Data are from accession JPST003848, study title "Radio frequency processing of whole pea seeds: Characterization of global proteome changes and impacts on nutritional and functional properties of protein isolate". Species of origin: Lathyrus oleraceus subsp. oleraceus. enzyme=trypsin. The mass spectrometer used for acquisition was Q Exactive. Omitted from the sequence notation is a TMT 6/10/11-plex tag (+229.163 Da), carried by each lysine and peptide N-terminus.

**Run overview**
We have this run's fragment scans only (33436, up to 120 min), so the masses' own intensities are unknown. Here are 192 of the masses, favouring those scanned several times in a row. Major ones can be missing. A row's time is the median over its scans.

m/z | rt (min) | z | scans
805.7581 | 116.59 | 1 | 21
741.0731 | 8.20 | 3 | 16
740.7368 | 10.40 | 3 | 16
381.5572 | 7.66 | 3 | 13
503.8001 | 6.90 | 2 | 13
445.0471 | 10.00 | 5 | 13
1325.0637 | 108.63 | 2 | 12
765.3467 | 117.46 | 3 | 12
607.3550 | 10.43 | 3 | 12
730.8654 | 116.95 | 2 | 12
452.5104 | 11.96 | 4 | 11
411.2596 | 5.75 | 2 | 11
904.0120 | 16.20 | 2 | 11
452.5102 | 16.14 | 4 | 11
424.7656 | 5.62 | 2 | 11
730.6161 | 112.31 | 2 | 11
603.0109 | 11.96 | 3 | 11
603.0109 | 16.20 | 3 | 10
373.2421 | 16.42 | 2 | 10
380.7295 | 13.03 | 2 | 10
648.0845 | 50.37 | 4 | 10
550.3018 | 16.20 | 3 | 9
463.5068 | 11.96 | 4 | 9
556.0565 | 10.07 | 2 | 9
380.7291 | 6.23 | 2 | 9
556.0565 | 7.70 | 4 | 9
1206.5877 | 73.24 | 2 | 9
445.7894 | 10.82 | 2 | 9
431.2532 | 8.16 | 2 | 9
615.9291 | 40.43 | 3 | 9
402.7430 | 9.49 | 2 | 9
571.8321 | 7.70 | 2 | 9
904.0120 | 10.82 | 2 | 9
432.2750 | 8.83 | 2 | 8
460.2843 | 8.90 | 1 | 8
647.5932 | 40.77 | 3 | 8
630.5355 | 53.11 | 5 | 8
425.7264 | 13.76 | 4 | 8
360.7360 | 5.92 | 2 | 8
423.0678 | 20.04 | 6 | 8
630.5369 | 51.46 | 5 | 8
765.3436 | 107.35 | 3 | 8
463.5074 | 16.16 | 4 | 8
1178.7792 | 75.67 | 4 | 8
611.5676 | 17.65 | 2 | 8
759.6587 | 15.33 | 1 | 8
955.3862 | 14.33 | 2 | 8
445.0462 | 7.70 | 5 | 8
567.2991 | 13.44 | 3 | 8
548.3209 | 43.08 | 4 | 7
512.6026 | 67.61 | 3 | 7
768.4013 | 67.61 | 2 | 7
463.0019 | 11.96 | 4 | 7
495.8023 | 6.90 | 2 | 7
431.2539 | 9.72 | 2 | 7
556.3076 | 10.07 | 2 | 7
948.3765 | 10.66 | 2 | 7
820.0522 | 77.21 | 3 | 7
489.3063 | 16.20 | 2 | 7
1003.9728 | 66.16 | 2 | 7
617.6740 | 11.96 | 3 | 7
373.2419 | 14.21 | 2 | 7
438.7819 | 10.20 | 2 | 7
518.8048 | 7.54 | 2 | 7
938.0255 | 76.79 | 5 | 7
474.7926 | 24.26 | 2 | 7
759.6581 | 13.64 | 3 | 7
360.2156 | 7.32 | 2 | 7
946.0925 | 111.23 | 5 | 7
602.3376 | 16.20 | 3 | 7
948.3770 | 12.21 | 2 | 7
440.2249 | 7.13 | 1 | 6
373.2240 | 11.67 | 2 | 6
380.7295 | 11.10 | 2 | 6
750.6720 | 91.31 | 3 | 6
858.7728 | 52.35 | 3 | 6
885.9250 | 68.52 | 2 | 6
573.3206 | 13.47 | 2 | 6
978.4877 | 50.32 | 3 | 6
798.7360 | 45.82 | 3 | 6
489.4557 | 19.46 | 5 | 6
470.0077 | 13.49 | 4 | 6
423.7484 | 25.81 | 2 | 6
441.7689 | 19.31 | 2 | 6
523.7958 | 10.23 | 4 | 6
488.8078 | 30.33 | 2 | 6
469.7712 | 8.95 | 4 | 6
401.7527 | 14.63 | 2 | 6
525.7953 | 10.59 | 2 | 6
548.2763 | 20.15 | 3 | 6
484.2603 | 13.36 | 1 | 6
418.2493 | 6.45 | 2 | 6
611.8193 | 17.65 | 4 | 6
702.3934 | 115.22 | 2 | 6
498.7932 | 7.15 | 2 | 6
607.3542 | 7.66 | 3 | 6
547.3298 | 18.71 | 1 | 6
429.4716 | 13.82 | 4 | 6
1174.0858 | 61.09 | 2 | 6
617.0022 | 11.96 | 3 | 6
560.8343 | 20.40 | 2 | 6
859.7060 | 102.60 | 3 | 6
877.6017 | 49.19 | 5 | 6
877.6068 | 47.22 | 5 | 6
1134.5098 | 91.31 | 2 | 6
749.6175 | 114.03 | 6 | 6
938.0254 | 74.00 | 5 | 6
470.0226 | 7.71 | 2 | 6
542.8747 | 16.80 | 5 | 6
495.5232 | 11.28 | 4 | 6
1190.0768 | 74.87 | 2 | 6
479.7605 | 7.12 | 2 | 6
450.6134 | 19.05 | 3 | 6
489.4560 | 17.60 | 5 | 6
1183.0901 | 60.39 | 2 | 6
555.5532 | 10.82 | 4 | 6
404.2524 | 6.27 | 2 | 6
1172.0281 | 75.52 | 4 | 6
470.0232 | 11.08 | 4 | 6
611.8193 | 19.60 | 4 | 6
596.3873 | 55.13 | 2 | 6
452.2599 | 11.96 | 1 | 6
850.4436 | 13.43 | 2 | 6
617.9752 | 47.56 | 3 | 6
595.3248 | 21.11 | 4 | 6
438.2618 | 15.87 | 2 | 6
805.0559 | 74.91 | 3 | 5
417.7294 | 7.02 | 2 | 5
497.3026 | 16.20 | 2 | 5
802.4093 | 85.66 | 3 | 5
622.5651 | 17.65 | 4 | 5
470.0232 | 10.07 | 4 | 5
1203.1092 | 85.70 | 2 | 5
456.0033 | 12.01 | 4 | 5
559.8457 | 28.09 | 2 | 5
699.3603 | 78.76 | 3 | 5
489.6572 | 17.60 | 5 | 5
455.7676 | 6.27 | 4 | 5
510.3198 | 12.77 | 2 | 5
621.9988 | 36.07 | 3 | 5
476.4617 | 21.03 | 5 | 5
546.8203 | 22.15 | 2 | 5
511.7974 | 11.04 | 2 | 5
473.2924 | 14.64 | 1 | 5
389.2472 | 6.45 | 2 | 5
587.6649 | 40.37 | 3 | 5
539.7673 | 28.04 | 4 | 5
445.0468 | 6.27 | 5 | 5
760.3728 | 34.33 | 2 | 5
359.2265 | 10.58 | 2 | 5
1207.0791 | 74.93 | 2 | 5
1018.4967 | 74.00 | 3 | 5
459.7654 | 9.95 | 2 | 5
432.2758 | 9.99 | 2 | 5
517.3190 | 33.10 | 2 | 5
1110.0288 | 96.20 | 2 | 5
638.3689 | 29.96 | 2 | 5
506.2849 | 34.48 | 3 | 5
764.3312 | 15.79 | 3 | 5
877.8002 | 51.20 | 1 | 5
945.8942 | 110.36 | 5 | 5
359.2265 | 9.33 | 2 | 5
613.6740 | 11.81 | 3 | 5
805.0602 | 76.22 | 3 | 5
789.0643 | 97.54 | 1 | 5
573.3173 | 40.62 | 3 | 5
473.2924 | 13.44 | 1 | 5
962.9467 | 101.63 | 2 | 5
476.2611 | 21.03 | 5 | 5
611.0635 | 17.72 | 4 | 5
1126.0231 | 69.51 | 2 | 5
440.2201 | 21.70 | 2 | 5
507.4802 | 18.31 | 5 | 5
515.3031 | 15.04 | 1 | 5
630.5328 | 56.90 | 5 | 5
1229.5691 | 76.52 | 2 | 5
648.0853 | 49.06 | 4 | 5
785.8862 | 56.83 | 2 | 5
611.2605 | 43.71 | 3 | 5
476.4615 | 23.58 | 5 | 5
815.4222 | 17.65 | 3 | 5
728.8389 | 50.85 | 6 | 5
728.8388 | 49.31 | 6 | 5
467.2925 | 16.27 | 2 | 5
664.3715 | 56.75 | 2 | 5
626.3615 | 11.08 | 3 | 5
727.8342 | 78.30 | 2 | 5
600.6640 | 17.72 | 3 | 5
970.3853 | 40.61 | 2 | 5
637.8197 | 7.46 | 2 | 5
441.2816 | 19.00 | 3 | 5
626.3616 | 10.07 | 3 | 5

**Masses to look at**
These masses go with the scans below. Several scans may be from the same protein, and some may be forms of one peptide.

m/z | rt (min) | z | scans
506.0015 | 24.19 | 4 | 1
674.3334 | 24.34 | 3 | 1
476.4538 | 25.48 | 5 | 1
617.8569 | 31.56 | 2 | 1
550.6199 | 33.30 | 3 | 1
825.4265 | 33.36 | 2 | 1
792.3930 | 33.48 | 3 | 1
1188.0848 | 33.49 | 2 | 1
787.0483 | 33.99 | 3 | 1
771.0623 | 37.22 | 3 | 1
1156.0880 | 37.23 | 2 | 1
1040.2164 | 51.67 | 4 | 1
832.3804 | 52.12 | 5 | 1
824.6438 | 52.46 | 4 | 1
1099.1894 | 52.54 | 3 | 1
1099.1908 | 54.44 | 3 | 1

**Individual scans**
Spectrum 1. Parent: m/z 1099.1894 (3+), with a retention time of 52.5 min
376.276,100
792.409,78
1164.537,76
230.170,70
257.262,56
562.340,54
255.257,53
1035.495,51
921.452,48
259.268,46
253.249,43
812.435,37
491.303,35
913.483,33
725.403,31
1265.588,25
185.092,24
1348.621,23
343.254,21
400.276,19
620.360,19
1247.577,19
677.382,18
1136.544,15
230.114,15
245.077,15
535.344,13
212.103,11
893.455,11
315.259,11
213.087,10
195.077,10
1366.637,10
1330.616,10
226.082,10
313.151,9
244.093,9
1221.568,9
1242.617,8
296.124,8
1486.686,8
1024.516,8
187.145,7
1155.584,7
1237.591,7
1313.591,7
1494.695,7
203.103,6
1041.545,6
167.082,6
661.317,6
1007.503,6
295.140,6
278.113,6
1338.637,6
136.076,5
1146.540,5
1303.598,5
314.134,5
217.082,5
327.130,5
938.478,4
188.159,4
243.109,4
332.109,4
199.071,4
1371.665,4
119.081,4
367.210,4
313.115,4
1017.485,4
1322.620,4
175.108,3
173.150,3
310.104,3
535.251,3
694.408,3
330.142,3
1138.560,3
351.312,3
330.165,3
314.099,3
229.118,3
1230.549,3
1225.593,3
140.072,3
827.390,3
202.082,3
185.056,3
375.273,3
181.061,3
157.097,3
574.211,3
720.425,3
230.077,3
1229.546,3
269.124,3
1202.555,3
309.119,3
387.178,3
Hits:
#1 LGYGGDENETTQTTIDESNQTSYADK (99%)
Peak assignments: 136.08 -> immonium Y, 175.11 -> internal TT-CO, 185.09 -> internal TT-H2O, 199.07 -> internal ES-H2O, 202.08 -> internal SN, 203.10 -> internal TT, 212.10 -> internal TQ-H2O, 217.08 -> internal ES, 226.08 -> internal EN-H2O, 229.12 -> internal ID, 230.08 -> internal GGD, 230.11 -> internal TQ, 230.17 -> whole tag, 243.11 -> internal NQ, 244.09 -> internal EN, 245.08 -> internal DE, 278.11 -> internal GYG, 314.10 -> internal DES-H2O, 315.26 -> a1, 330.14 -> internal SNQ, 330.17 -> internal TID, 332.11 -> internal DES, 343.25 -> b1, 376.28 -> y1, 400.28 -> b2, 491.30 -> y2, 535.34 -> a3, 562.34 -> y3, 620.36 -> b4, 677.38 -> b5, 725.40 -> y4, 792.41 -> b6, 812.44 -> y5, 893.46 -> a7, 913.48 -> y6, 921.45 -> b7, 1007.50 -> a8, 1017.49 -> b8-H2O, 1024.52 -> y7-NH3, 1035.50 -> b8, 1041.55 -> y7, 1136.54 -> a9, 1138.56 -> y8-NH3, 1155.58 -> y8, 1164.54 -> b9, 1225.59 -> y9-NH3, 1237.59 -> a10, 1242.62 -> y9, 1247.58 -> b10-H2O, 1265.59 -> b10, 1338.64 -> a11, 1348.62 -> b11-H2O, 1366.64 -> b11, 1371.67 -> y10, 1486.69 -> y11, 1494.70 -> b12

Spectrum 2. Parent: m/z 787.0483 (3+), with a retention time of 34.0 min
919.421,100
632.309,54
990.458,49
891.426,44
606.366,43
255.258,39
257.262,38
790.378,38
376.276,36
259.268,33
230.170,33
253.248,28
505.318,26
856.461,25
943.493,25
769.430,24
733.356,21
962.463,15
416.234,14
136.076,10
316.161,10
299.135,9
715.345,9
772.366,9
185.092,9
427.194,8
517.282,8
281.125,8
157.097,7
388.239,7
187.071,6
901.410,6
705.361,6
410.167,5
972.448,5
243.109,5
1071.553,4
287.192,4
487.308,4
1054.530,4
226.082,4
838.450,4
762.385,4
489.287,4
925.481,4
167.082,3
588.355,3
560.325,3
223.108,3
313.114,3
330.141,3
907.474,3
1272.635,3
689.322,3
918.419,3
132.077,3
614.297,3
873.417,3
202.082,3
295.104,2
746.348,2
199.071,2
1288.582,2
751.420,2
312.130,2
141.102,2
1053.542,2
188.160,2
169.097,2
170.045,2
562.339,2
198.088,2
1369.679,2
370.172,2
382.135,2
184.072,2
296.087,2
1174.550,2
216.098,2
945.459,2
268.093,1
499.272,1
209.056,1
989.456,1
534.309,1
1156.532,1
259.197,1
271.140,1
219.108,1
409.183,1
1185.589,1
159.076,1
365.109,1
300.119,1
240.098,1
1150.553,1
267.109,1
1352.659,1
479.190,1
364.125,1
Hits:
#1 GETDTGEAPSNQSSYTEK (99%)
Peak assignments: 136.08 -> immonium Y, 141.10 -> internal AP-CO, 157.10 -> internal PS-CO, 159.08 -> internal TG, 167.08 -> internal PS-H2O, 169.10 -> internal AP, 184.07 -> internal SN-H2O, 185.09 -> internal PS, 187.07 -> internal GE, 198.09 -> internal QS-H2O, 202.08 -> internal SN, 216.10 -> internal QS, 230.17 -> whole tag, 243.11 -> internal NQ, 259.20 -> a1, 281.13 -> internal PSN-H2O, 287.19 -> b1, 299.14 -> internal PSN, 312.13 -> internal SNQ-H2O, 330.14 -> internal SNQ, 370.17 -> internal APSN, 376.28 -> y1, 388.24 -> a2, 416.23 -> b2, 427.19 -> internal PSNQ, 487.31 -> y2-H2O, 489.29 -> a3, 499.27 -> b3-H2O, 505.32 -> y2, 517.28 -> b3, 588.36 -> y3-H2O, 606.37 -> y3, 614.30 -> b4-H2O, 632.31 -> b4, 705.36 -> a5, 715.35 -> b5-H2O, 733.36 -> b5, 751.42 -> y4-H2O, 762.39 -> a6, 769.43 -> y4, 772.37 -> b6-H2O, 790.38 -> b6, 838.45 -> y5-H2O, 856.46 -> y5, 891.43 -> a7, 901.41 -> b7-H2O, 919.42 -> b7, 925.48 -> y6-H2O, 943.49 -> y6, 962.46 -> a8, 972.45 -> y16^2+, 990.46 -> b8, 1053.54 -> y7-H2O, 1054.53 -> y7-NH3, 1071.55 -> y7, 1156.53 -> b10-H2O, 1174.55 -> b10, 1185.59 -> y8, 1272.64 -> y9, 1288.58 -> b11, 1352.66 -> y10-NH3, 1369.68 -> y10

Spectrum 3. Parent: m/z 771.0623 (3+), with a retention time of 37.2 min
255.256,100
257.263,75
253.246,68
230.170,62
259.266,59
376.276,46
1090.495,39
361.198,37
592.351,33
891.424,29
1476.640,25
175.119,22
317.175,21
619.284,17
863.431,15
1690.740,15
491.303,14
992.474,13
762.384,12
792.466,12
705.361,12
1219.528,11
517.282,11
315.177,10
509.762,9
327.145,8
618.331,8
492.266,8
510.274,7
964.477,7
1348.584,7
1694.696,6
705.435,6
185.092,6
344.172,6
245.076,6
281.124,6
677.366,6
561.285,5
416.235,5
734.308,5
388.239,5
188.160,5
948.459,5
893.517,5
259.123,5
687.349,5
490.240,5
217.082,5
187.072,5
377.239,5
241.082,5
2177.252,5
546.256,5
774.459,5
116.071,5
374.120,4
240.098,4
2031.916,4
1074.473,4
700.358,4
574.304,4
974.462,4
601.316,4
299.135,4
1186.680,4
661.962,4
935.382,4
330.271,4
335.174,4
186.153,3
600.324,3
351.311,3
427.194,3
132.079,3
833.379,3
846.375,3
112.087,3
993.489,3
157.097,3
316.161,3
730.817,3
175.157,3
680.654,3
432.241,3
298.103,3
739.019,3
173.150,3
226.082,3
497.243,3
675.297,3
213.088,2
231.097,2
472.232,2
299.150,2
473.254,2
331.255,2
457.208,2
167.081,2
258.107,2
Hits:
#1 GETTSGETPSNQTSLTDK (99%)
Peak assignments: 230.17 -> whole tag, 281.12 -> internal PSN-H2O, 299.14 -> internal PSN, 376.28 -> y1, 388.24 -> a2, 416.24 -> b2, 427.19 -> internal PSNQ, 491.30 -> y2, 517.28 -> b3, 592.35 -> y3, 600.32 -> b4-H2O, 618.33 -> b4, 677.37 -> a5, 687.35 -> b5-H2O, 705.36 -> b5, 705.44 -> y4, 762.38 -> b6, 774.46 -> y5-H2O, 792.47 -> y5, 863.43 -> a7, 891.42 -> b7, 893.52 -> y6, 964.48 -> a8, 974.46 -> b8-H2O, 992.47 -> b8

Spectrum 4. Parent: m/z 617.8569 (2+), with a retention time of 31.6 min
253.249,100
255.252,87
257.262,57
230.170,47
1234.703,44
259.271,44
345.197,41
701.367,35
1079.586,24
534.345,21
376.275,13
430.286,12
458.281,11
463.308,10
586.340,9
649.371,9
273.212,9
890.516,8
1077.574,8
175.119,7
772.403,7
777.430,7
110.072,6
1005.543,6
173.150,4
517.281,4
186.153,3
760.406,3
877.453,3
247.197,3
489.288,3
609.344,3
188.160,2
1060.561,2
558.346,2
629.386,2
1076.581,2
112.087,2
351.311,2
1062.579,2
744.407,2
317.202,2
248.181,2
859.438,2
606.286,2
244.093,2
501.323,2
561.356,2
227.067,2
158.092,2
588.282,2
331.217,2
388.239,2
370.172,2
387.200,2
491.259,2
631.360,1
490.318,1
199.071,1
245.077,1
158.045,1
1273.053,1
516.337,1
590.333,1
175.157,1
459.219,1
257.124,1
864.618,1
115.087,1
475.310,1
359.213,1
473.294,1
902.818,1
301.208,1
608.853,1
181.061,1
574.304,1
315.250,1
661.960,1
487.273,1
Hits:
#1 DIQDASK (99%)
Peak assignments: 230.17 -> whole tag, 317.20 -> a1, 345.20 -> b1, 376.28 -> y1, 430.29 -> a2, 458.28 -> b2, 463.31 -> y2, 516.34 -> y3-H2O, 534.35 -> y3, 558.35 -> a3, 586.34 -> b3, 608.85 -> parent-H2O^2+, 609.34 -> parent-NH3^2+, 631.36 -> y4-H2O, 649.37 -> y4, 701.37 -> b4, 744.41 -> a5, 760.41 -> y5-NH3, 772.40 -> b5, 777.43 -> y5, 859.44 -> b6, 890.52 -> y6, 1234.70 -> parent

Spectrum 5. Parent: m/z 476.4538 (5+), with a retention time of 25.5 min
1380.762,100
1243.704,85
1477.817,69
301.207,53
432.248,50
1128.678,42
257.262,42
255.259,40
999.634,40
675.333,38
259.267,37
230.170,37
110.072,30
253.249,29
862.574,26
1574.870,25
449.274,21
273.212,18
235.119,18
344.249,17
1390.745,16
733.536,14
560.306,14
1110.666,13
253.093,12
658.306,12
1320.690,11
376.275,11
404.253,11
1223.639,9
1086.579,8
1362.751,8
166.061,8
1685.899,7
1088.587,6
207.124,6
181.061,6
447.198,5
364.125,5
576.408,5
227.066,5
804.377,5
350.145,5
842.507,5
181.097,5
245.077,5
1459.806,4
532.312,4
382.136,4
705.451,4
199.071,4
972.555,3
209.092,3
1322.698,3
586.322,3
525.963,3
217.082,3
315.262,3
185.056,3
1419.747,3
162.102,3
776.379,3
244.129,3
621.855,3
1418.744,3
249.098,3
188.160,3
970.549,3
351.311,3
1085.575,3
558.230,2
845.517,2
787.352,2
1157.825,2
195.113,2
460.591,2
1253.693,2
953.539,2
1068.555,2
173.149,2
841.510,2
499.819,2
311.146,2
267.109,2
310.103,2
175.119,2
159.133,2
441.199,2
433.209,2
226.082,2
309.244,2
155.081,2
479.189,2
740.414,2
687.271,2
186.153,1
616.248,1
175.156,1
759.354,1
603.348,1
Hits:
#1 AMQDEPPHDEHEKK (99%)
Peak assignments: 110.07 -> immonium H, 195.11 -> internal PP, 207.12 -> internal PH-CO, 217.08 -> internal DE-CO, 227.07 -> internal DE-H2O, 230.17 -> whole tag, 235.12 -> internal PH, 245.08 -> internal DE, 249.10 -> internal EH-H2O, 253.09 -> internal HD, 267.11 -> internal EH, 273.21 -> a1, 301.21 -> b1, 350.15 -> internal PHD, 364.13 -> internal HDE-H2O, 376.28 -> y1, 382.14 -> internal HDE, 404.25 -> a2, 432.25 -> b2, 447.20 -> internal PPHD, 479.19 -> internal PHDE, 532.31 -> a3, 560.31 -> b3, 616.25 -> internal PHDEH, 658.31 -> b4-NH3, 675.33 -> b4, 733.54 -> y2, 776.38 -> a5, 787.35 -> b5-NH3, 804.38 -> b5, 862.57 -> y3, 999.63 -> y4, 1110.67 -> y5-H2O, 1128.68 -> y5, 1243.70 -> y6, 1362.75 -> y7-H2O, 1380.76 -> y7, 1459.81 -> y8-H2O, 1477.82 -> y8, 1574.87 -> y9, 1685.90 -> y10-H2O

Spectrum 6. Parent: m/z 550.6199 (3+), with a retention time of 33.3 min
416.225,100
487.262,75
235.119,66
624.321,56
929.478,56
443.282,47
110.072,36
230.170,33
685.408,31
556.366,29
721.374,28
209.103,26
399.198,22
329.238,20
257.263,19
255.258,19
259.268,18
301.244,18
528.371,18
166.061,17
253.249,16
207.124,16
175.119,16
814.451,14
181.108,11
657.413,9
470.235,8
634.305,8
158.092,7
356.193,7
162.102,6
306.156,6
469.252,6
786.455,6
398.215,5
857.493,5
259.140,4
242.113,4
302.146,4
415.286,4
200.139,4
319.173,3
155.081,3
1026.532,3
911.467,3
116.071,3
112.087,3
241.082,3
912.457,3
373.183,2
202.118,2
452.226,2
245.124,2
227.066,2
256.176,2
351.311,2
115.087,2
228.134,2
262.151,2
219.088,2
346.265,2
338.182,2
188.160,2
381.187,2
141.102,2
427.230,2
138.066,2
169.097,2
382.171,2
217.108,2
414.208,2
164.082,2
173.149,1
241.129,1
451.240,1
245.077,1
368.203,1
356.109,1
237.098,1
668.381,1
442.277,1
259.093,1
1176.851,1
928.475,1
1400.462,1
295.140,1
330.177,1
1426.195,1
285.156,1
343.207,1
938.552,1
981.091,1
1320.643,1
Hits:
#1 VNLEEDPHAPGSR (99%)
Peak assignments: 110.07 -> immonium H, 112.09 -> immonium R-NH3, 141.10 -> internal AP-CO, 155.08 -> internal PG, 158.09 -> y1-NH3, 169.10 -> internal AP, 175.12 -> y1, 181.11 -> internal HA-CO, 200.14 -> internal NL-CO, 207.12 -> internal PH-CO, 209.10 -> internal HA, 227.07 -> internal ED-H2O, 228.13 -> internal NL, 230.17 -> whole tag, 235.12 -> internal PH, 241.08 -> internal EE-H2O, 242.11 -> internal PGS, 245.08 -> internal ED, 245.12 -> y2-NH3, 259.09 -> internal EE, 262.15 -> y2, 301.24 -> a1, 302.15 -> y3-NH3, 306.16 -> internal PHA, 319.17 -> y3, 329.24 -> b1, 398.22 -> y4-H2O, 399.20 -> y4-NH3, 415.29 -> a2, 416.23 -> y4, 443.28 -> b2, 469.25 -> y5-H2O, 470.24 -> y5-NH3, 487.26 -> y5, 528.37 -> a3, 556.37 -> b3, 624.32 -> y6, 657.41 -> a4, 668.38 -> b4-NH3, 685.41 -> b4, 721.37 -> y7, 786.46 -> a5, 814.45 -> b5, 911.47 -> b6-H2O, 912.46 -> b6-NH3, 929.48 -> b6, 1026.53 -> b7

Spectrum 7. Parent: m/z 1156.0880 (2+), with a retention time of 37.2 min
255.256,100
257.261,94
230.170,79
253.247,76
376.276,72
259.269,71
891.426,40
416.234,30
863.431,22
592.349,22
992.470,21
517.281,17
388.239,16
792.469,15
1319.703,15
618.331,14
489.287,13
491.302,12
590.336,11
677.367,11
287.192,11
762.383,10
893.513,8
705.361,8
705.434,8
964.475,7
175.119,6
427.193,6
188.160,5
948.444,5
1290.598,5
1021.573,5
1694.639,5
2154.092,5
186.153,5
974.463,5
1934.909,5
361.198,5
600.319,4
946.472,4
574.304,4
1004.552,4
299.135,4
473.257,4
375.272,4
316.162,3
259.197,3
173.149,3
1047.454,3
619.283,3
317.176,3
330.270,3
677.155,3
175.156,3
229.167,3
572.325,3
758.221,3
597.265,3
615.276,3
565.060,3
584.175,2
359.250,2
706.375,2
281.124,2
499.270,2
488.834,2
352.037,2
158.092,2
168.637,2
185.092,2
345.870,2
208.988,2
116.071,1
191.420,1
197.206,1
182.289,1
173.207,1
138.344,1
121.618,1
Same neutral mass as scan 3, at another charge and at about the same time. Shared peaks include that scan's b7, b8, y1, y2, y3, y4, y5 and y6.
Hits:
#1 GETTSGETPSNQTSLTDK (99%)
Peak assignments: 230.17 -> whole tag, 259.20 -> a1, 281.12 -> internal PSN-H2O, 287.19 -> b1, 299.14 -> internal PSN, 359.25 -> y1-NH3, 376.28 -> y1, 388.24 -> a2, 416.23 -> b2, 427.19 -> internal PSNQ, 489.29 -> a3, 491.30 -> y2, 499.27 -> b3-H2O, 517.28 -> b3, 590.34 -> a4, 592.35 -> y3, 600.32 -> b4-H2O, 615.28 -> internal PSNQTS, 618.33 -> b4, 677.37 -> a5, 705.36 -> b5, 705.43 -> y4, 762.38 -> b6, 792.47 -> y5, 863.43 -> a7, 891.43 -> b7, 893.51 -> y6, 964.48 -> a8, 974.46 -> b8-H2O, 992.47 -> b8, 1004.55 -> y7-NH3, 1021.57 -> y7, 1290.60 -> b11, 1319.70 -> y10

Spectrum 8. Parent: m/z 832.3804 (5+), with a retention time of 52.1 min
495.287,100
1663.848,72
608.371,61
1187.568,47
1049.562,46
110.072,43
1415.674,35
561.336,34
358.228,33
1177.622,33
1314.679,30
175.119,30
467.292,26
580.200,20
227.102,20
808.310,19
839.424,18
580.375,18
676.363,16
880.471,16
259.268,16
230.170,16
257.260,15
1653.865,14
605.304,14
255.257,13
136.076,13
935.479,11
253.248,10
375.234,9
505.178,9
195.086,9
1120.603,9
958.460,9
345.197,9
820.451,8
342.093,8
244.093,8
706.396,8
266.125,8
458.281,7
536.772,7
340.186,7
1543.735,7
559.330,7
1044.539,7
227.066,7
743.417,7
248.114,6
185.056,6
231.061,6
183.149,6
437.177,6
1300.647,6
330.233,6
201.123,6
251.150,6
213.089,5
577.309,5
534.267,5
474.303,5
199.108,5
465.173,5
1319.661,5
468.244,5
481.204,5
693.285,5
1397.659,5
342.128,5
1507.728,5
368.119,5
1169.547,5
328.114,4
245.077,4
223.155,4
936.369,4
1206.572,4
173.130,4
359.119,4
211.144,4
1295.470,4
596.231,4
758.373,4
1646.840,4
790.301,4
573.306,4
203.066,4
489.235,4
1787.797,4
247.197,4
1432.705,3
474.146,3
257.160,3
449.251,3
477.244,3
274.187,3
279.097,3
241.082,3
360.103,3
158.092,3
Hits:
#1 QHIPDDHDLDQEDDEDDQDPEIHGAPIYDSVTVR (99%)
Peak assignments: 110.07 -> immonium H, 136.08 -> immonium Y, 158.09 -> y1-NH3, 173.13 -> internal VT-CO, 175.12 -> y1, 183.15 -> internal IP-CO, 185.06 -> internal DS-H2O, 195.09 -> internal HG, 199.11 -> internal PE-CO, 201.12 -> internal VT, 203.07 -> internal DS, 211.14 -> internal IP, 213.09 -> internal PD, 223.16 -> internal HI-CO, 227.07 -> internal ED-H2O, 227.10 -> internal PE, 230.17 -> whole tag, 231.06 -> internal DD, 244.09 -> internal DQ, 245.08 -> internal ED, 251.15 -> internal HI, 257.16 -> y2-NH3, 266.13 -> internal HGA, 274.19 -> y2, 279.10 -> internal YD, 328.11 -> internal PDD, 330.23 -> a1, 340.19 -> internal PEI, 342.09 -> internal EDD-H2O, 342.13 -> internal DPE, 358.23 -> b1, 359.12 -> internal DDQ, 360.10 -> internal EDD, 368.12 -> internal DDH, 375.23 -> y3, 465.17 -> internal PDDH, 467.29 -> a2, 468.24 -> b6^2+, 474.15 -> internal DDQD, 474.30 -> y4, 477.24 -> internal PEIH, 481.20 -> internal DHDL, 489.24 -> internal PIYD, 495.29 -> b2, 534.27 -> internal PEIHG, 536.77 -> b7^2+, 561.34 -> y5, 580.20 -> internal PDDHD, 580.38 -> a3, 605.30 -> internal PEIHGA, 608.37 -> b3, 676.36 -> y6, 693.29 -> internal PDDHDL, 820.45 -> b5, 839.42 -> y7, 935.48 -> b6, 1049.56 -> y9, 1120.60 -> y10, 1169.55 -> b8-H2O, 1177.62 -> y11, 1187.57 -> b8, 1300.65 -> b9, 1314.68 -> y12, 1397.66 -> b10-H2O, 1415.67 -> b10, 1543.74 -> b11, 1653.87 -> y15, 1787.80 -> b13
Likely also present: DLTFPGSAQEVDR, 2+, precursor 832.43. Ions: 458.28 -> b2, 559.33 -> b3, 706.40 -> b4, 958.46 -> y9, 1206.57 -> y11, 1319.66 -> y12

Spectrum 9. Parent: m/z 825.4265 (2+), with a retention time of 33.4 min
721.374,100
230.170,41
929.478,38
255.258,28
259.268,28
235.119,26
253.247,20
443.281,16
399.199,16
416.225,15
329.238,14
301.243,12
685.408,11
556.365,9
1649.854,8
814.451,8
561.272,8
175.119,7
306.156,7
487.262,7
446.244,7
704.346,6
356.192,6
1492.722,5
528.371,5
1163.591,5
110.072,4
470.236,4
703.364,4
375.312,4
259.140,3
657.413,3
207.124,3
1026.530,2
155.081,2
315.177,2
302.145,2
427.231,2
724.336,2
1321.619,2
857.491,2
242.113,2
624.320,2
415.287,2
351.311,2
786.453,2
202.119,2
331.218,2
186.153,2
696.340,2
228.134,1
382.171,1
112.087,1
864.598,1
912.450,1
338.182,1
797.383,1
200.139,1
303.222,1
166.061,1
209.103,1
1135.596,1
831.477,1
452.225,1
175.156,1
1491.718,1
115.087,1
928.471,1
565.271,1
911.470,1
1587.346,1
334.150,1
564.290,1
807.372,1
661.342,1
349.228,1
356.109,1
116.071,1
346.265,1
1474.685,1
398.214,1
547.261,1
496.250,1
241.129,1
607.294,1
The same neutral mass as scan 6, at another charge and at about the same time. The peaks in common include that scan's b5, b6, b7, y1, y4, y5, y6 and y7.
Hits:
#1 VNLEEDPHAPGSR (99%)
Peak assignments: 110.07 -> immonium H, 112.09 -> immonium R-NH3, 155.08 -> internal PG, 175.12 -> y1, 200.14 -> internal NL-CO, 207.12 -> internal PH-CO, 209.10 -> internal HA, 228.13 -> internal NL, 230.17 -> whole tag, 235.12 -> internal PH, 242.11 -> internal PGS, 301.24 -> a1, 302.15 -> y3-NH3, 306.16 -> internal PHA, 329.24 -> b1, 398.21 -> y4-H2O, 399.20 -> y4-NH3, 415.29 -> a2, 416.23 -> y4, 443.28 -> b2, 470.24 -> y5-NH3, 487.26 -> y5, 528.37 -> a3, 547.26 -> internal PHAPGS, 556.37 -> b3, 607.29 -> y6-NH3, 624.32 -> y6, 657.41 -> a4, 685.41 -> b4, 703.36 -> y7-H2O, 704.35 -> y7-NH3, 721.37 -> y7, 786.45 -> a5, 814.45 -> b5, 911.47 -> b6-H2O, 912.45 -> b6-NH3, 929.48 -> b6, 1026.53 -> b7, 1135.60 -> a8, 1163.59 -> b8, 1321.62 -> y12, 1649.85 -> parent

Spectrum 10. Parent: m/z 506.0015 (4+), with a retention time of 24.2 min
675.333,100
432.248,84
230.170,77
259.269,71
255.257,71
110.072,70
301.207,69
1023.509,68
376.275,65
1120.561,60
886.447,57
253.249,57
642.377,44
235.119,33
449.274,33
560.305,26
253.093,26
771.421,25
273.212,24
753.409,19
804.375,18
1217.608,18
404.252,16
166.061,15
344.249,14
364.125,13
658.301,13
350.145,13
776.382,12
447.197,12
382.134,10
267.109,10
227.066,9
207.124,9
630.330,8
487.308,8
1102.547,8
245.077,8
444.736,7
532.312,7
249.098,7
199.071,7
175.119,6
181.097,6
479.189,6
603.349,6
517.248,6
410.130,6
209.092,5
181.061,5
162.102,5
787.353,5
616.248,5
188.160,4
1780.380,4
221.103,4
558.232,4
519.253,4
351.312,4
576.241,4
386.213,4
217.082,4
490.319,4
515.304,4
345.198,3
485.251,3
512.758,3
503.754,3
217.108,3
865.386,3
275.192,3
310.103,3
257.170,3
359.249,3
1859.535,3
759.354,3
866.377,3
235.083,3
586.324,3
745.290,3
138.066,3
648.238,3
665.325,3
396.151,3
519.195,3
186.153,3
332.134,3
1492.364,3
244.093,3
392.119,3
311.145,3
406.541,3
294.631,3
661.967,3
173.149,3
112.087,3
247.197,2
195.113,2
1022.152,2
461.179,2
Against scan 5, the neutral mass is about 357.26 Da lighter. Shared peaks include scan 5's b1, b2, b3, b4, b5 and y1. Moved by the same mass: that scan's y4 to 642.38 (y3 here), y5 to 771.42 (y4 here), y6 to 886.45 (y5 here), y7 to 1023.51 (y6 here), y8 to 1120.56 (y7 here).
Hits:
#1 AMQDEPPHDEHEK (99%)
Peak assignments: 110.07 -> immonium H, 195.11 -> internal PP, 207.12 -> internal PH-CO, 217.08 -> internal DE-CO, 227.07 -> internal DE-H2O, 230.17 -> whole tag, 235.12 -> internal PH, 244.09 -> internal QD, 245.08 -> internal DE, 249.10 -> internal EH-H2O, 253.09 -> internal HD, 267.11 -> internal EH, 273.21 -> a1, 301.21 -> b1, 350.15 -> internal PHD, 359.25 -> y1-NH3, 364.13 -> internal HDE-H2O, 376.28 -> y1, 382.13 -> internal HDE, 386.21 -> y4^2+, 396.15 -> internal EHE, 404.25 -> a2, 406.54 -> y8^3+, 432.25 -> b2, 447.20 -> internal PPHD, 479.19 -> internal PHDE, 487.31 -> y2-H2O, 519.20 -> internal HDEH, 532.31 -> a3, 560.31 -> b3, 576.24 -> internal PPHDE, 616.25 -> internal PHDEH, 642.38 -> y3, 658.30 -> b4-NH3, 675.33 -> b4, 745.29 -> internal PHDEHE, 753.41 -> y4-H2O, 771.42 -> y4, 776.38 -> a5, 787.35 -> b5-NH3, 804.38 -> b5, 886.45 -> y5, 1023.51 -> y6, 1102.55 -> y7-H2O, 1120.56 -> y7, 1217.61 -> y8

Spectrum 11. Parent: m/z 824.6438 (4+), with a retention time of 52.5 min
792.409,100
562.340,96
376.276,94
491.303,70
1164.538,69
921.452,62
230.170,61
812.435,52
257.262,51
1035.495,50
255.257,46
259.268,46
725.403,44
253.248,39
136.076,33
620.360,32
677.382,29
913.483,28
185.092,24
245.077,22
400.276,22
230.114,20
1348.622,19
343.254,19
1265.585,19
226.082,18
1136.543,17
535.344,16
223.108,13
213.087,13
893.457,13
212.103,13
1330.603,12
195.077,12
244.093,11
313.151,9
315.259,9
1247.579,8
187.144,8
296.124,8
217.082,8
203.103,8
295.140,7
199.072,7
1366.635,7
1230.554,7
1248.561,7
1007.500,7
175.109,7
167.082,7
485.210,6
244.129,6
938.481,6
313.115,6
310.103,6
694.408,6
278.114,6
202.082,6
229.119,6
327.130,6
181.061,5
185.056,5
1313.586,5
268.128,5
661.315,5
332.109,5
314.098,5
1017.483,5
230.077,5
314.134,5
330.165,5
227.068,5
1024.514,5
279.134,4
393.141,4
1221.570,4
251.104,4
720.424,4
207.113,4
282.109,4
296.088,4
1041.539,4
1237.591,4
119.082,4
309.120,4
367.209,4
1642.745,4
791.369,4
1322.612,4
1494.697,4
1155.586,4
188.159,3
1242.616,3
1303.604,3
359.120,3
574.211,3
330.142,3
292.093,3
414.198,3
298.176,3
Same neutral mass as scan 1, in a different charge state and at about the same time. Recurring here: scan 1's y2, y3, y4, y5, y6, y7, y8 and y9.
Hits:
#1 LGYGGDENETTQTTIDESNQTSYADK (99%)
Peak assignments: 136.08 -> immonium Y, 175.11 -> internal TT-CO, 185.09 -> internal TT-H2O, 199.07 -> internal ES-H2O, 202.08 -> internal SN, 203.10 -> internal TT, 212.10 -> internal TQ-H2O, 217.08 -> internal ES, 223.11 -> internal SY-CO, 226.08 -> internal EN-H2O, 227.07 -> internal DE-H2O, 229.12 -> internal ID, 230.08 -> internal GGD, 230.11 -> internal TQ, 230.17 -> whole tag, 244.09 -> internal EN, 245.08 -> internal DE, 251.10 -> internal SY, 278.11 -> internal GYG, 314.10 -> internal DES-H2O, 315.26 -> a1, 330.14 -> internal SNQ, 330.17 -> internal TID, 332.11 -> internal DES, 343.25 -> b1, 359.12 -> internal DEN, 376.28 -> y1, 393.14 -> internal YGGD, 400.28 -> b2, 491.30 -> y2, 535.34 -> a3, 562.34 -> y3, 620.36 -> b4, 677.38 -> b5, 725.40 -> y4, 792.41 -> b6, 812.44 -> y5, 893.46 -> a7, 913.48 -> y6, 921.45 -> b7, 1007.50 -> a8, 1017.48 -> b8-H2O, 1024.51 -> y7-NH3, 1035.50 -> b8, 1041.54 -> y7, 1136.54 -> a9, 1155.59 -> y8, 1164.54 -> b9, 1237.59 -> a10, 1242.62 -> y9, 1247.58 -> b10-H2O, 1248.56 -> b10-NH3, 1265.59 -> b10, 1348.62 -> b11-H2O, 1366.64 -> b11, 1494.70 -> b12

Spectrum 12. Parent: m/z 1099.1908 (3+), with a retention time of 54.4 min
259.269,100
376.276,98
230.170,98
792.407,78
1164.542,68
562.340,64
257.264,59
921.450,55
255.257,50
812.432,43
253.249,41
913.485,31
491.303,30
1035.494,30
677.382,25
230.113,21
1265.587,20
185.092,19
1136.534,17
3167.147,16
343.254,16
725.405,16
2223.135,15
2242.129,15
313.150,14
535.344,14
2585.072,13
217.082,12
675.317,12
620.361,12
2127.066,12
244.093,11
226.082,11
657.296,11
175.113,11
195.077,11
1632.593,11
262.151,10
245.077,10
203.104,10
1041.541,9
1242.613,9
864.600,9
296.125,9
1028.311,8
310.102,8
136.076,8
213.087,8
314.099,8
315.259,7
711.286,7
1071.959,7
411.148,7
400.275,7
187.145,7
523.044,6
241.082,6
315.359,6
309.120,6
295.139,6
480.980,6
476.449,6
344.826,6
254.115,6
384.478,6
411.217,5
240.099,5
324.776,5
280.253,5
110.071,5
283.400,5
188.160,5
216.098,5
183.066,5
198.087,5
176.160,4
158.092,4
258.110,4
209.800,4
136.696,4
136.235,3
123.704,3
Same precursor as scan 1, but 2 min later. Shared peaks include that scan's y1, y2, y3, y4, y5, y6, y7 and y9.
Hits:
#1 LGYGGDENETTQTTIDESNQTSYADK (99%)
Peak assignments: 136.08 -> immonium Y, 185.09 -> internal TT-H2O, 203.10 -> internal TT, 216.10 -> internal EN-CO, 217.08 -> internal ES, 226.08 -> internal EN-H2O, 230.11 -> internal TQ, 230.17 -> whole tag, 244.09 -> internal EN, 245.08 -> internal DE, 315.26 -> a1, 343.25 -> b1, 376.28 -> y1, 400.28 -> b2, 491.30 -> y2, 535.34 -> a3, 562.34 -> y3, 620.36 -> b4, 677.38 -> b5, 725.41 -> y4, 792.41 -> b6, 812.43 -> y5, 913.49 -> y6, 921.45 -> b7, 1035.49 -> b8, 1041.54 -> y7, 1136.53 -> a9, 1164.54 -> b9, 1242.61 -> y9, 1265.59 -> b10

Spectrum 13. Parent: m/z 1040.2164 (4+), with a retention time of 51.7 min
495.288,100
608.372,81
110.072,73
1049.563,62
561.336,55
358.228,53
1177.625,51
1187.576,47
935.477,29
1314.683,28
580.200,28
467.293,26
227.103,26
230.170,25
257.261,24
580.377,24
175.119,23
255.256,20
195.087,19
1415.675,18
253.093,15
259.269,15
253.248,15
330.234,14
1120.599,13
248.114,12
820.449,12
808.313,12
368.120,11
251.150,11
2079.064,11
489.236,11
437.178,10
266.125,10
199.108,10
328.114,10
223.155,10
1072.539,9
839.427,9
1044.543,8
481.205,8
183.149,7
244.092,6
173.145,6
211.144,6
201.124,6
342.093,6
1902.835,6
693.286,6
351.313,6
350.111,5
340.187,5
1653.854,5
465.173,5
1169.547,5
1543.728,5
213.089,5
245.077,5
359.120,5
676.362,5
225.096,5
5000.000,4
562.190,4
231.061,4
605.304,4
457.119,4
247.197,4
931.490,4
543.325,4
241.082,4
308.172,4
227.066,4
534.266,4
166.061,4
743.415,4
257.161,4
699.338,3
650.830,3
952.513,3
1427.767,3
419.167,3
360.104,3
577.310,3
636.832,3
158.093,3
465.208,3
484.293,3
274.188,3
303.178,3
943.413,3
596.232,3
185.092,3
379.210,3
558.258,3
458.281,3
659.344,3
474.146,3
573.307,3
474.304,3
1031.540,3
The same neutral mass as scan 8, in a different charge state and at about the same time. Recurring here: that scan's y5, y6, y7, y9, y10, y11, y12 and y15.
Hits:
#1 QHIPDDHDLDQEDDEDDQDPEIHGAPIYDSVTVR (90%)
Peak assignments: 110.07 -> immonium H, 158.09 -> y1-NH3, 175.12 -> y1, 183.15 -> internal IP-CO, 185.09 -> internal PD-CO, 195.09 -> internal HG, 199.11 -> internal PE-CO, 201.12 -> internal VT, 211.14 -> internal IP, 213.09 -> internal PD, 223.16 -> internal HI-CO, 225.10 -> internal DH-CO, 227.07 -> internal ED-H2O, 227.10 -> internal PE, 230.17 -> whole tag, 231.06 -> internal DD, 244.09 -> internal DQ, 245.08 -> internal ED, 251.15 -> internal HI, 253.09 -> internal DH, 257.16 -> y2-NH3, 266.13 -> internal HGA, 274.19 -> y2, 308.17 -> internal IHG, 328.11 -> internal PDD, 330.23 -> a1, 340.19 -> internal PEI, 342.09 -> internal EDD-H2O, 358.23 -> b1, 359.12 -> internal DDQ, 360.10 -> internal EDD, 368.12 -> internal DDH, 379.21 -> internal IHGA, 465.17 -> internal PDDH, 467.29 -> a2, 474.15 -> internal DDQD, 474.30 -> y4, 481.21 -> internal DHDL, 489.24 -> internal PIYD, 495.29 -> b2, 534.27 -> internal PEIHG, 543.33 -> y5-H2O, 558.26 -> b12^3+, 561.34 -> y5, 580.20 -> internal PDDHD, 580.38 -> a3, 605.30 -> internal PEIHGA, 608.37 -> b3, 650.83 -> b9^2+, 676.36 -> y6, 693.29 -> internal PDDHDL, 699.34 -> b10-H2O^2+, 820.45 -> b5, 839.43 -> y7, 935.48 -> b6, 943.41 -> b14-NH3^2+, 952.51 -> y8, 1044.54 -> a7, 1049.56 -> y9, 1072.54 -> b7, 1120.60 -> y10, 1169.55 -> b8-H2O, 1177.63 -> y11, 1187.58 -> b8, 1314.68 -> y12, 1415.68 -> b10, 1427.77 -> y13, 1543.73 -> b11, 1653.85 -> y15, 1902.84 -> b14

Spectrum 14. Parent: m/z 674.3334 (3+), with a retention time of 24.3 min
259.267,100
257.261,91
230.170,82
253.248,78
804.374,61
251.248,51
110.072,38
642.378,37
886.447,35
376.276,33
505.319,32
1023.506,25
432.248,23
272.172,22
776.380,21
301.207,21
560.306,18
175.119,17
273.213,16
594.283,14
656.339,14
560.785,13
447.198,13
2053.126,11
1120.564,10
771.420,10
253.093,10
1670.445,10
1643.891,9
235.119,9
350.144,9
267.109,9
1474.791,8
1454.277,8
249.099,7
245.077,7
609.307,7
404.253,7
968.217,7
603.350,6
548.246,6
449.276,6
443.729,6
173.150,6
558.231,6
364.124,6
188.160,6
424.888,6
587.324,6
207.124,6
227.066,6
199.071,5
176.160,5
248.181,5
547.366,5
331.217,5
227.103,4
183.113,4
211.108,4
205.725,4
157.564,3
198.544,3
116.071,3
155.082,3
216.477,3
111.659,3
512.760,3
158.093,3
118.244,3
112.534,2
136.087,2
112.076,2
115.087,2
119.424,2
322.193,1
Same neutral mass as scan 10, at another charge and at about the same time. Shared peaks include scan 10's b3, b5, y1, y3, y4, y5, y6 and y7.
Hits:
#1 AMQDEPPHDEHEK (99%)
Peak assignments: 110.07 -> immonium H, 230.17 -> whole tag, 273.21 -> a1, 301.21 -> b1, 350.14 -> internal PHD, 376.28 -> y1, 404.25 -> a2, 432.25 -> b2, 443.73 -> y5^2+, 447.20 -> internal PPHD, 505.32 -> y2, 560.31 -> b3, 560.79 -> y7^2+, 609.31 -> y8^2+, 642.38 -> y3, 771.42 -> y4, 776.38 -> a5, 804.37 -> b5, 886.45 -> y5, 1023.51 -> y6, 1120.56 -> y7

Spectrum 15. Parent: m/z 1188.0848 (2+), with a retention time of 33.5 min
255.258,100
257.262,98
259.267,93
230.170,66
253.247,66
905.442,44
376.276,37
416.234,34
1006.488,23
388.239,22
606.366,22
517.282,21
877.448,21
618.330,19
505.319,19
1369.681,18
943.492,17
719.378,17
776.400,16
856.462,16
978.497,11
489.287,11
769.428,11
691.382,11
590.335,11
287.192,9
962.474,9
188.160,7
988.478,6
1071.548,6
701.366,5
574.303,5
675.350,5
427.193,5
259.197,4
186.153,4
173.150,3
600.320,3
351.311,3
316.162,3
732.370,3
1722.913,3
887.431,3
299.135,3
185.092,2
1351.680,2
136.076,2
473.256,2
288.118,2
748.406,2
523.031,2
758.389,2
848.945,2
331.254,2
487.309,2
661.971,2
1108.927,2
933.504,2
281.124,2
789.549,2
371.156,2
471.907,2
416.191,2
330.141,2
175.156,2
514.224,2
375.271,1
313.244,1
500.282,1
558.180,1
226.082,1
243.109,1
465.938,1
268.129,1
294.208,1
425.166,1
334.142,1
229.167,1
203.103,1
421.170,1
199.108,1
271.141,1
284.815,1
Hits:
#1 GETTTGETPSNQSSYTEK (99%)
Peak assignments: 136.08 -> immonium Y, 185.09 -> internal PS, 199.11 -> internal TP, 203.10 -> internal TT, 230.17 -> whole tag, 243.11 -> internal NQ, 259.20 -> a1, 281.12 -> internal PSN-H2O, 287.19 -> b1, 288.12 -> internal TGE, 299.14 -> internal PSN, 330.14 -> internal SNQ, 376.28 -> y1, 388.24 -> a2, 416.23 -> b2, 427.19 -> internal PSNQ, 487.31 -> y2-H2O, 489.29 -> a3, 505.32 -> y2, 514.22 -> internal PSNQS, 517.28 -> b3, 590.34 -> a4, 600.32 -> b4-H2O, 606.37 -> y3, 618.33 -> b4, 691.38 -> a5, 701.37 -> b5-H2O, 719.38 -> b5, 748.41 -> a6, 758.39 -> b6-H2O, 769.43 -> y4, 776.40 -> b6, 856.46 -> y5, 877.45 -> a7, 887.43 -> b7-H2O, 905.44 -> b7, 943.49 -> y6, 978.50 -> a8, 988.48 -> b8-H2O, 1006.49 -> b8, 1071.55 -> y7, 1351.68 -> y10-H2O, 1369.68 -> y10

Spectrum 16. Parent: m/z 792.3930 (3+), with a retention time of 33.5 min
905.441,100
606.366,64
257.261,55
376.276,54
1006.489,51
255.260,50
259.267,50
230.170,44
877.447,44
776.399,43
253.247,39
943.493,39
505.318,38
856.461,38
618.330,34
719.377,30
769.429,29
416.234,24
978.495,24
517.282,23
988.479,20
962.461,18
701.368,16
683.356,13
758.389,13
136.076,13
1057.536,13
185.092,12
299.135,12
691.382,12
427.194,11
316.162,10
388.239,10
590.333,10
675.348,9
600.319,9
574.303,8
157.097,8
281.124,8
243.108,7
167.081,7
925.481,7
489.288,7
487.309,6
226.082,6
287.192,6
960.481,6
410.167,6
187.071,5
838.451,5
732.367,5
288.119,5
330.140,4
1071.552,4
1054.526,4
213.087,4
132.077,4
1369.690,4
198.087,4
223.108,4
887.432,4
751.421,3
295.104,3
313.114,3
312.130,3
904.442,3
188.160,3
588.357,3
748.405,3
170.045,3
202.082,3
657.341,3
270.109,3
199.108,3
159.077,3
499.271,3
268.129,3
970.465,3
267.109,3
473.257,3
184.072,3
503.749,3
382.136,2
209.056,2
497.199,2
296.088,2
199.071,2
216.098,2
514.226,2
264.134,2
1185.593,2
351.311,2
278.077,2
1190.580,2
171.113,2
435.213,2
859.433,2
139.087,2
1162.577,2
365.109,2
The same neutral mass as scan 15, at another charge and at about the same time. The peaks in common include scan 15's y1, y2, y3, y4, y5, y6, y7 and y10.
Hits:
#1 GETTTGETPSNQSSYTEK (99%)
Peak assignments: 136.08 -> immonium Y, 157.10 -> internal PS-CO, 159.08 -> internal TG, 167.08 -> internal PS-H2O, 171.11 -> internal TP-CO, 184.07 -> internal SN-H2O, 185.09 -> internal PS, 187.07 -> internal GE, 198.09 -> internal QS-H2O, 199.11 -> internal TP, 202.08 -> internal SN, 216.10 -> internal QS, 230.17 -> whole tag, 243.11 -> internal NQ, 270.11 -> internal TGE-H2O, 281.12 -> internal PSN-H2O, 287.19 -> b1, 288.12 -> internal TGE, 299.14 -> internal PSN, 312.13 -> internal SNQ-H2O, 330.14 -> internal SNQ, 376.28 -> y1, 388.24 -> a2, 416.23 -> b2, 427.19 -> internal PSNQ, 487.31 -> y2-H2O, 489.29 -> a3, 499.27 -> b3-H2O, 505.32 -> y2, 514.23 -> internal PSNQS, 517.28 -> b3, 588.36 -> y3-H2O, 590.33 -> a4, 600.32 -> b4-H2O, 606.37 -> y3, 618.33 -> b4, 691.38 -> a5, 701.37 -> b5-H2O, 719.38 -> b5, 748.41 -> a6, 751.42 -> y4-H2O, 758.39 -> b6-H2O, 769.43 -> y4, 776.40 -> b6, 838.45 -> y5-H2O, 856.46 -> y5, 877.45 -> a7, 887.43 -> b7-H2O, 905.44 -> b7, 925.48 -> y6-H2O, 943.49 -> y6, 978.50 -> a8, 988.48 -> b8-H2O, 1006.49 -> b8, 1054.53 -> y7-NH3, 1071.55 -> y7, 1162.58 -> a10, 1185.59 -> y8, 1190.58 -> b10, 1369.69 -> y10

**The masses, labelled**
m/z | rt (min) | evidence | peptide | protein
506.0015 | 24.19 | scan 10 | AMQDEPPHDEHEK | Low-temperature-induced 65 kDa protein (A0A9D5BIT4)
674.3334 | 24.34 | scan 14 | AMQDEPPHDEHEK | Low-temperature-induced 65 kDa protein (A0A9D5BIT4)
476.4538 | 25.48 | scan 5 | AMQDEPPHDEHEKK | Low-temperature-induced 65 kDa protein (A0A9D5BIT4)
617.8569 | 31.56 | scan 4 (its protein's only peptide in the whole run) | DIQDASK | Transaldolase (A0A9D5B6T3) (rests on one peptide)
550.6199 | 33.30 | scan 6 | VNLEEDPHAPGSR | Low-temperature-induced 65 kDa protein (A0A9D5BIT4)
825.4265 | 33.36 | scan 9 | VNLEEDPHAPGSR | Low-temperature-induced 65 kDa protein (A0A9D5BIT4)
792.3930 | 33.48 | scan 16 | GETTTGETPSNQSSYTEK | Low-temperature-induced 65 kDa protein (A0A9D5BIT4)
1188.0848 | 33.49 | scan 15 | GETTTGETPSNQSSYTEK | Low-temperature-induced 65 kDa protein (A0A9D5BIT4)
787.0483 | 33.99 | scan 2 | GETDTGEAPSNQSSYTEK | Low-temperature-induced 65 kDa protein (A0A9D5BIT4)
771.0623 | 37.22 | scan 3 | GETTSGETPSNQTSLTDK | Low-temperature-induced 65 kDa protein (A0A9D5BIT4)
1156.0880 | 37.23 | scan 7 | GETTSGETPSNQTSLTDK | Low-temperature-induced 65 kDa protein (A0A9D5BIT4)
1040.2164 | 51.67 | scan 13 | QHIPDDHDLDQEDDEDDQDPEIHGAPIYDSVTVR | Low-temperature-induced 65 kDa protein (A0A9D5BIT4)
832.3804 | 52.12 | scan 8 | QHIPDDHDLDQEDDEDDQDPEIHGAPIYDSVTVR | Low-temperature-induced 65 kDa protein (A0A9D5BIT4)
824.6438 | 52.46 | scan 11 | LGYGGDENETTQTTIDESNQTSYADK | Low-temperature-induced 65 kDa protein (A0A9D5BIT4)
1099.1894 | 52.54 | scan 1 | LGYGGDENETTQTTIDESNQTSYADK | Low-temperature-induced 65 kDa protein (A0A9D5BIT4)
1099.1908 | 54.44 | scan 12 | LGYGGDENETTQTTIDESNQTSYADK | Low-temperature-induced 65 kDa protein (A0A9D5BIT4)

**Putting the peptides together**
- Scans 1, 2, 3, 5, 6, 7, 8, 9, 10, 11, 12, 13, 14, 15 and 16: 8 peptides of Low-temperature-induced 65 kDa protein (KIW84_012911, A0A9D5BIT4). These scans cover residues 5-18, 62-95, 136-148, 619-644, 670-687, 716-733 and 762-779 of its 1036 residues.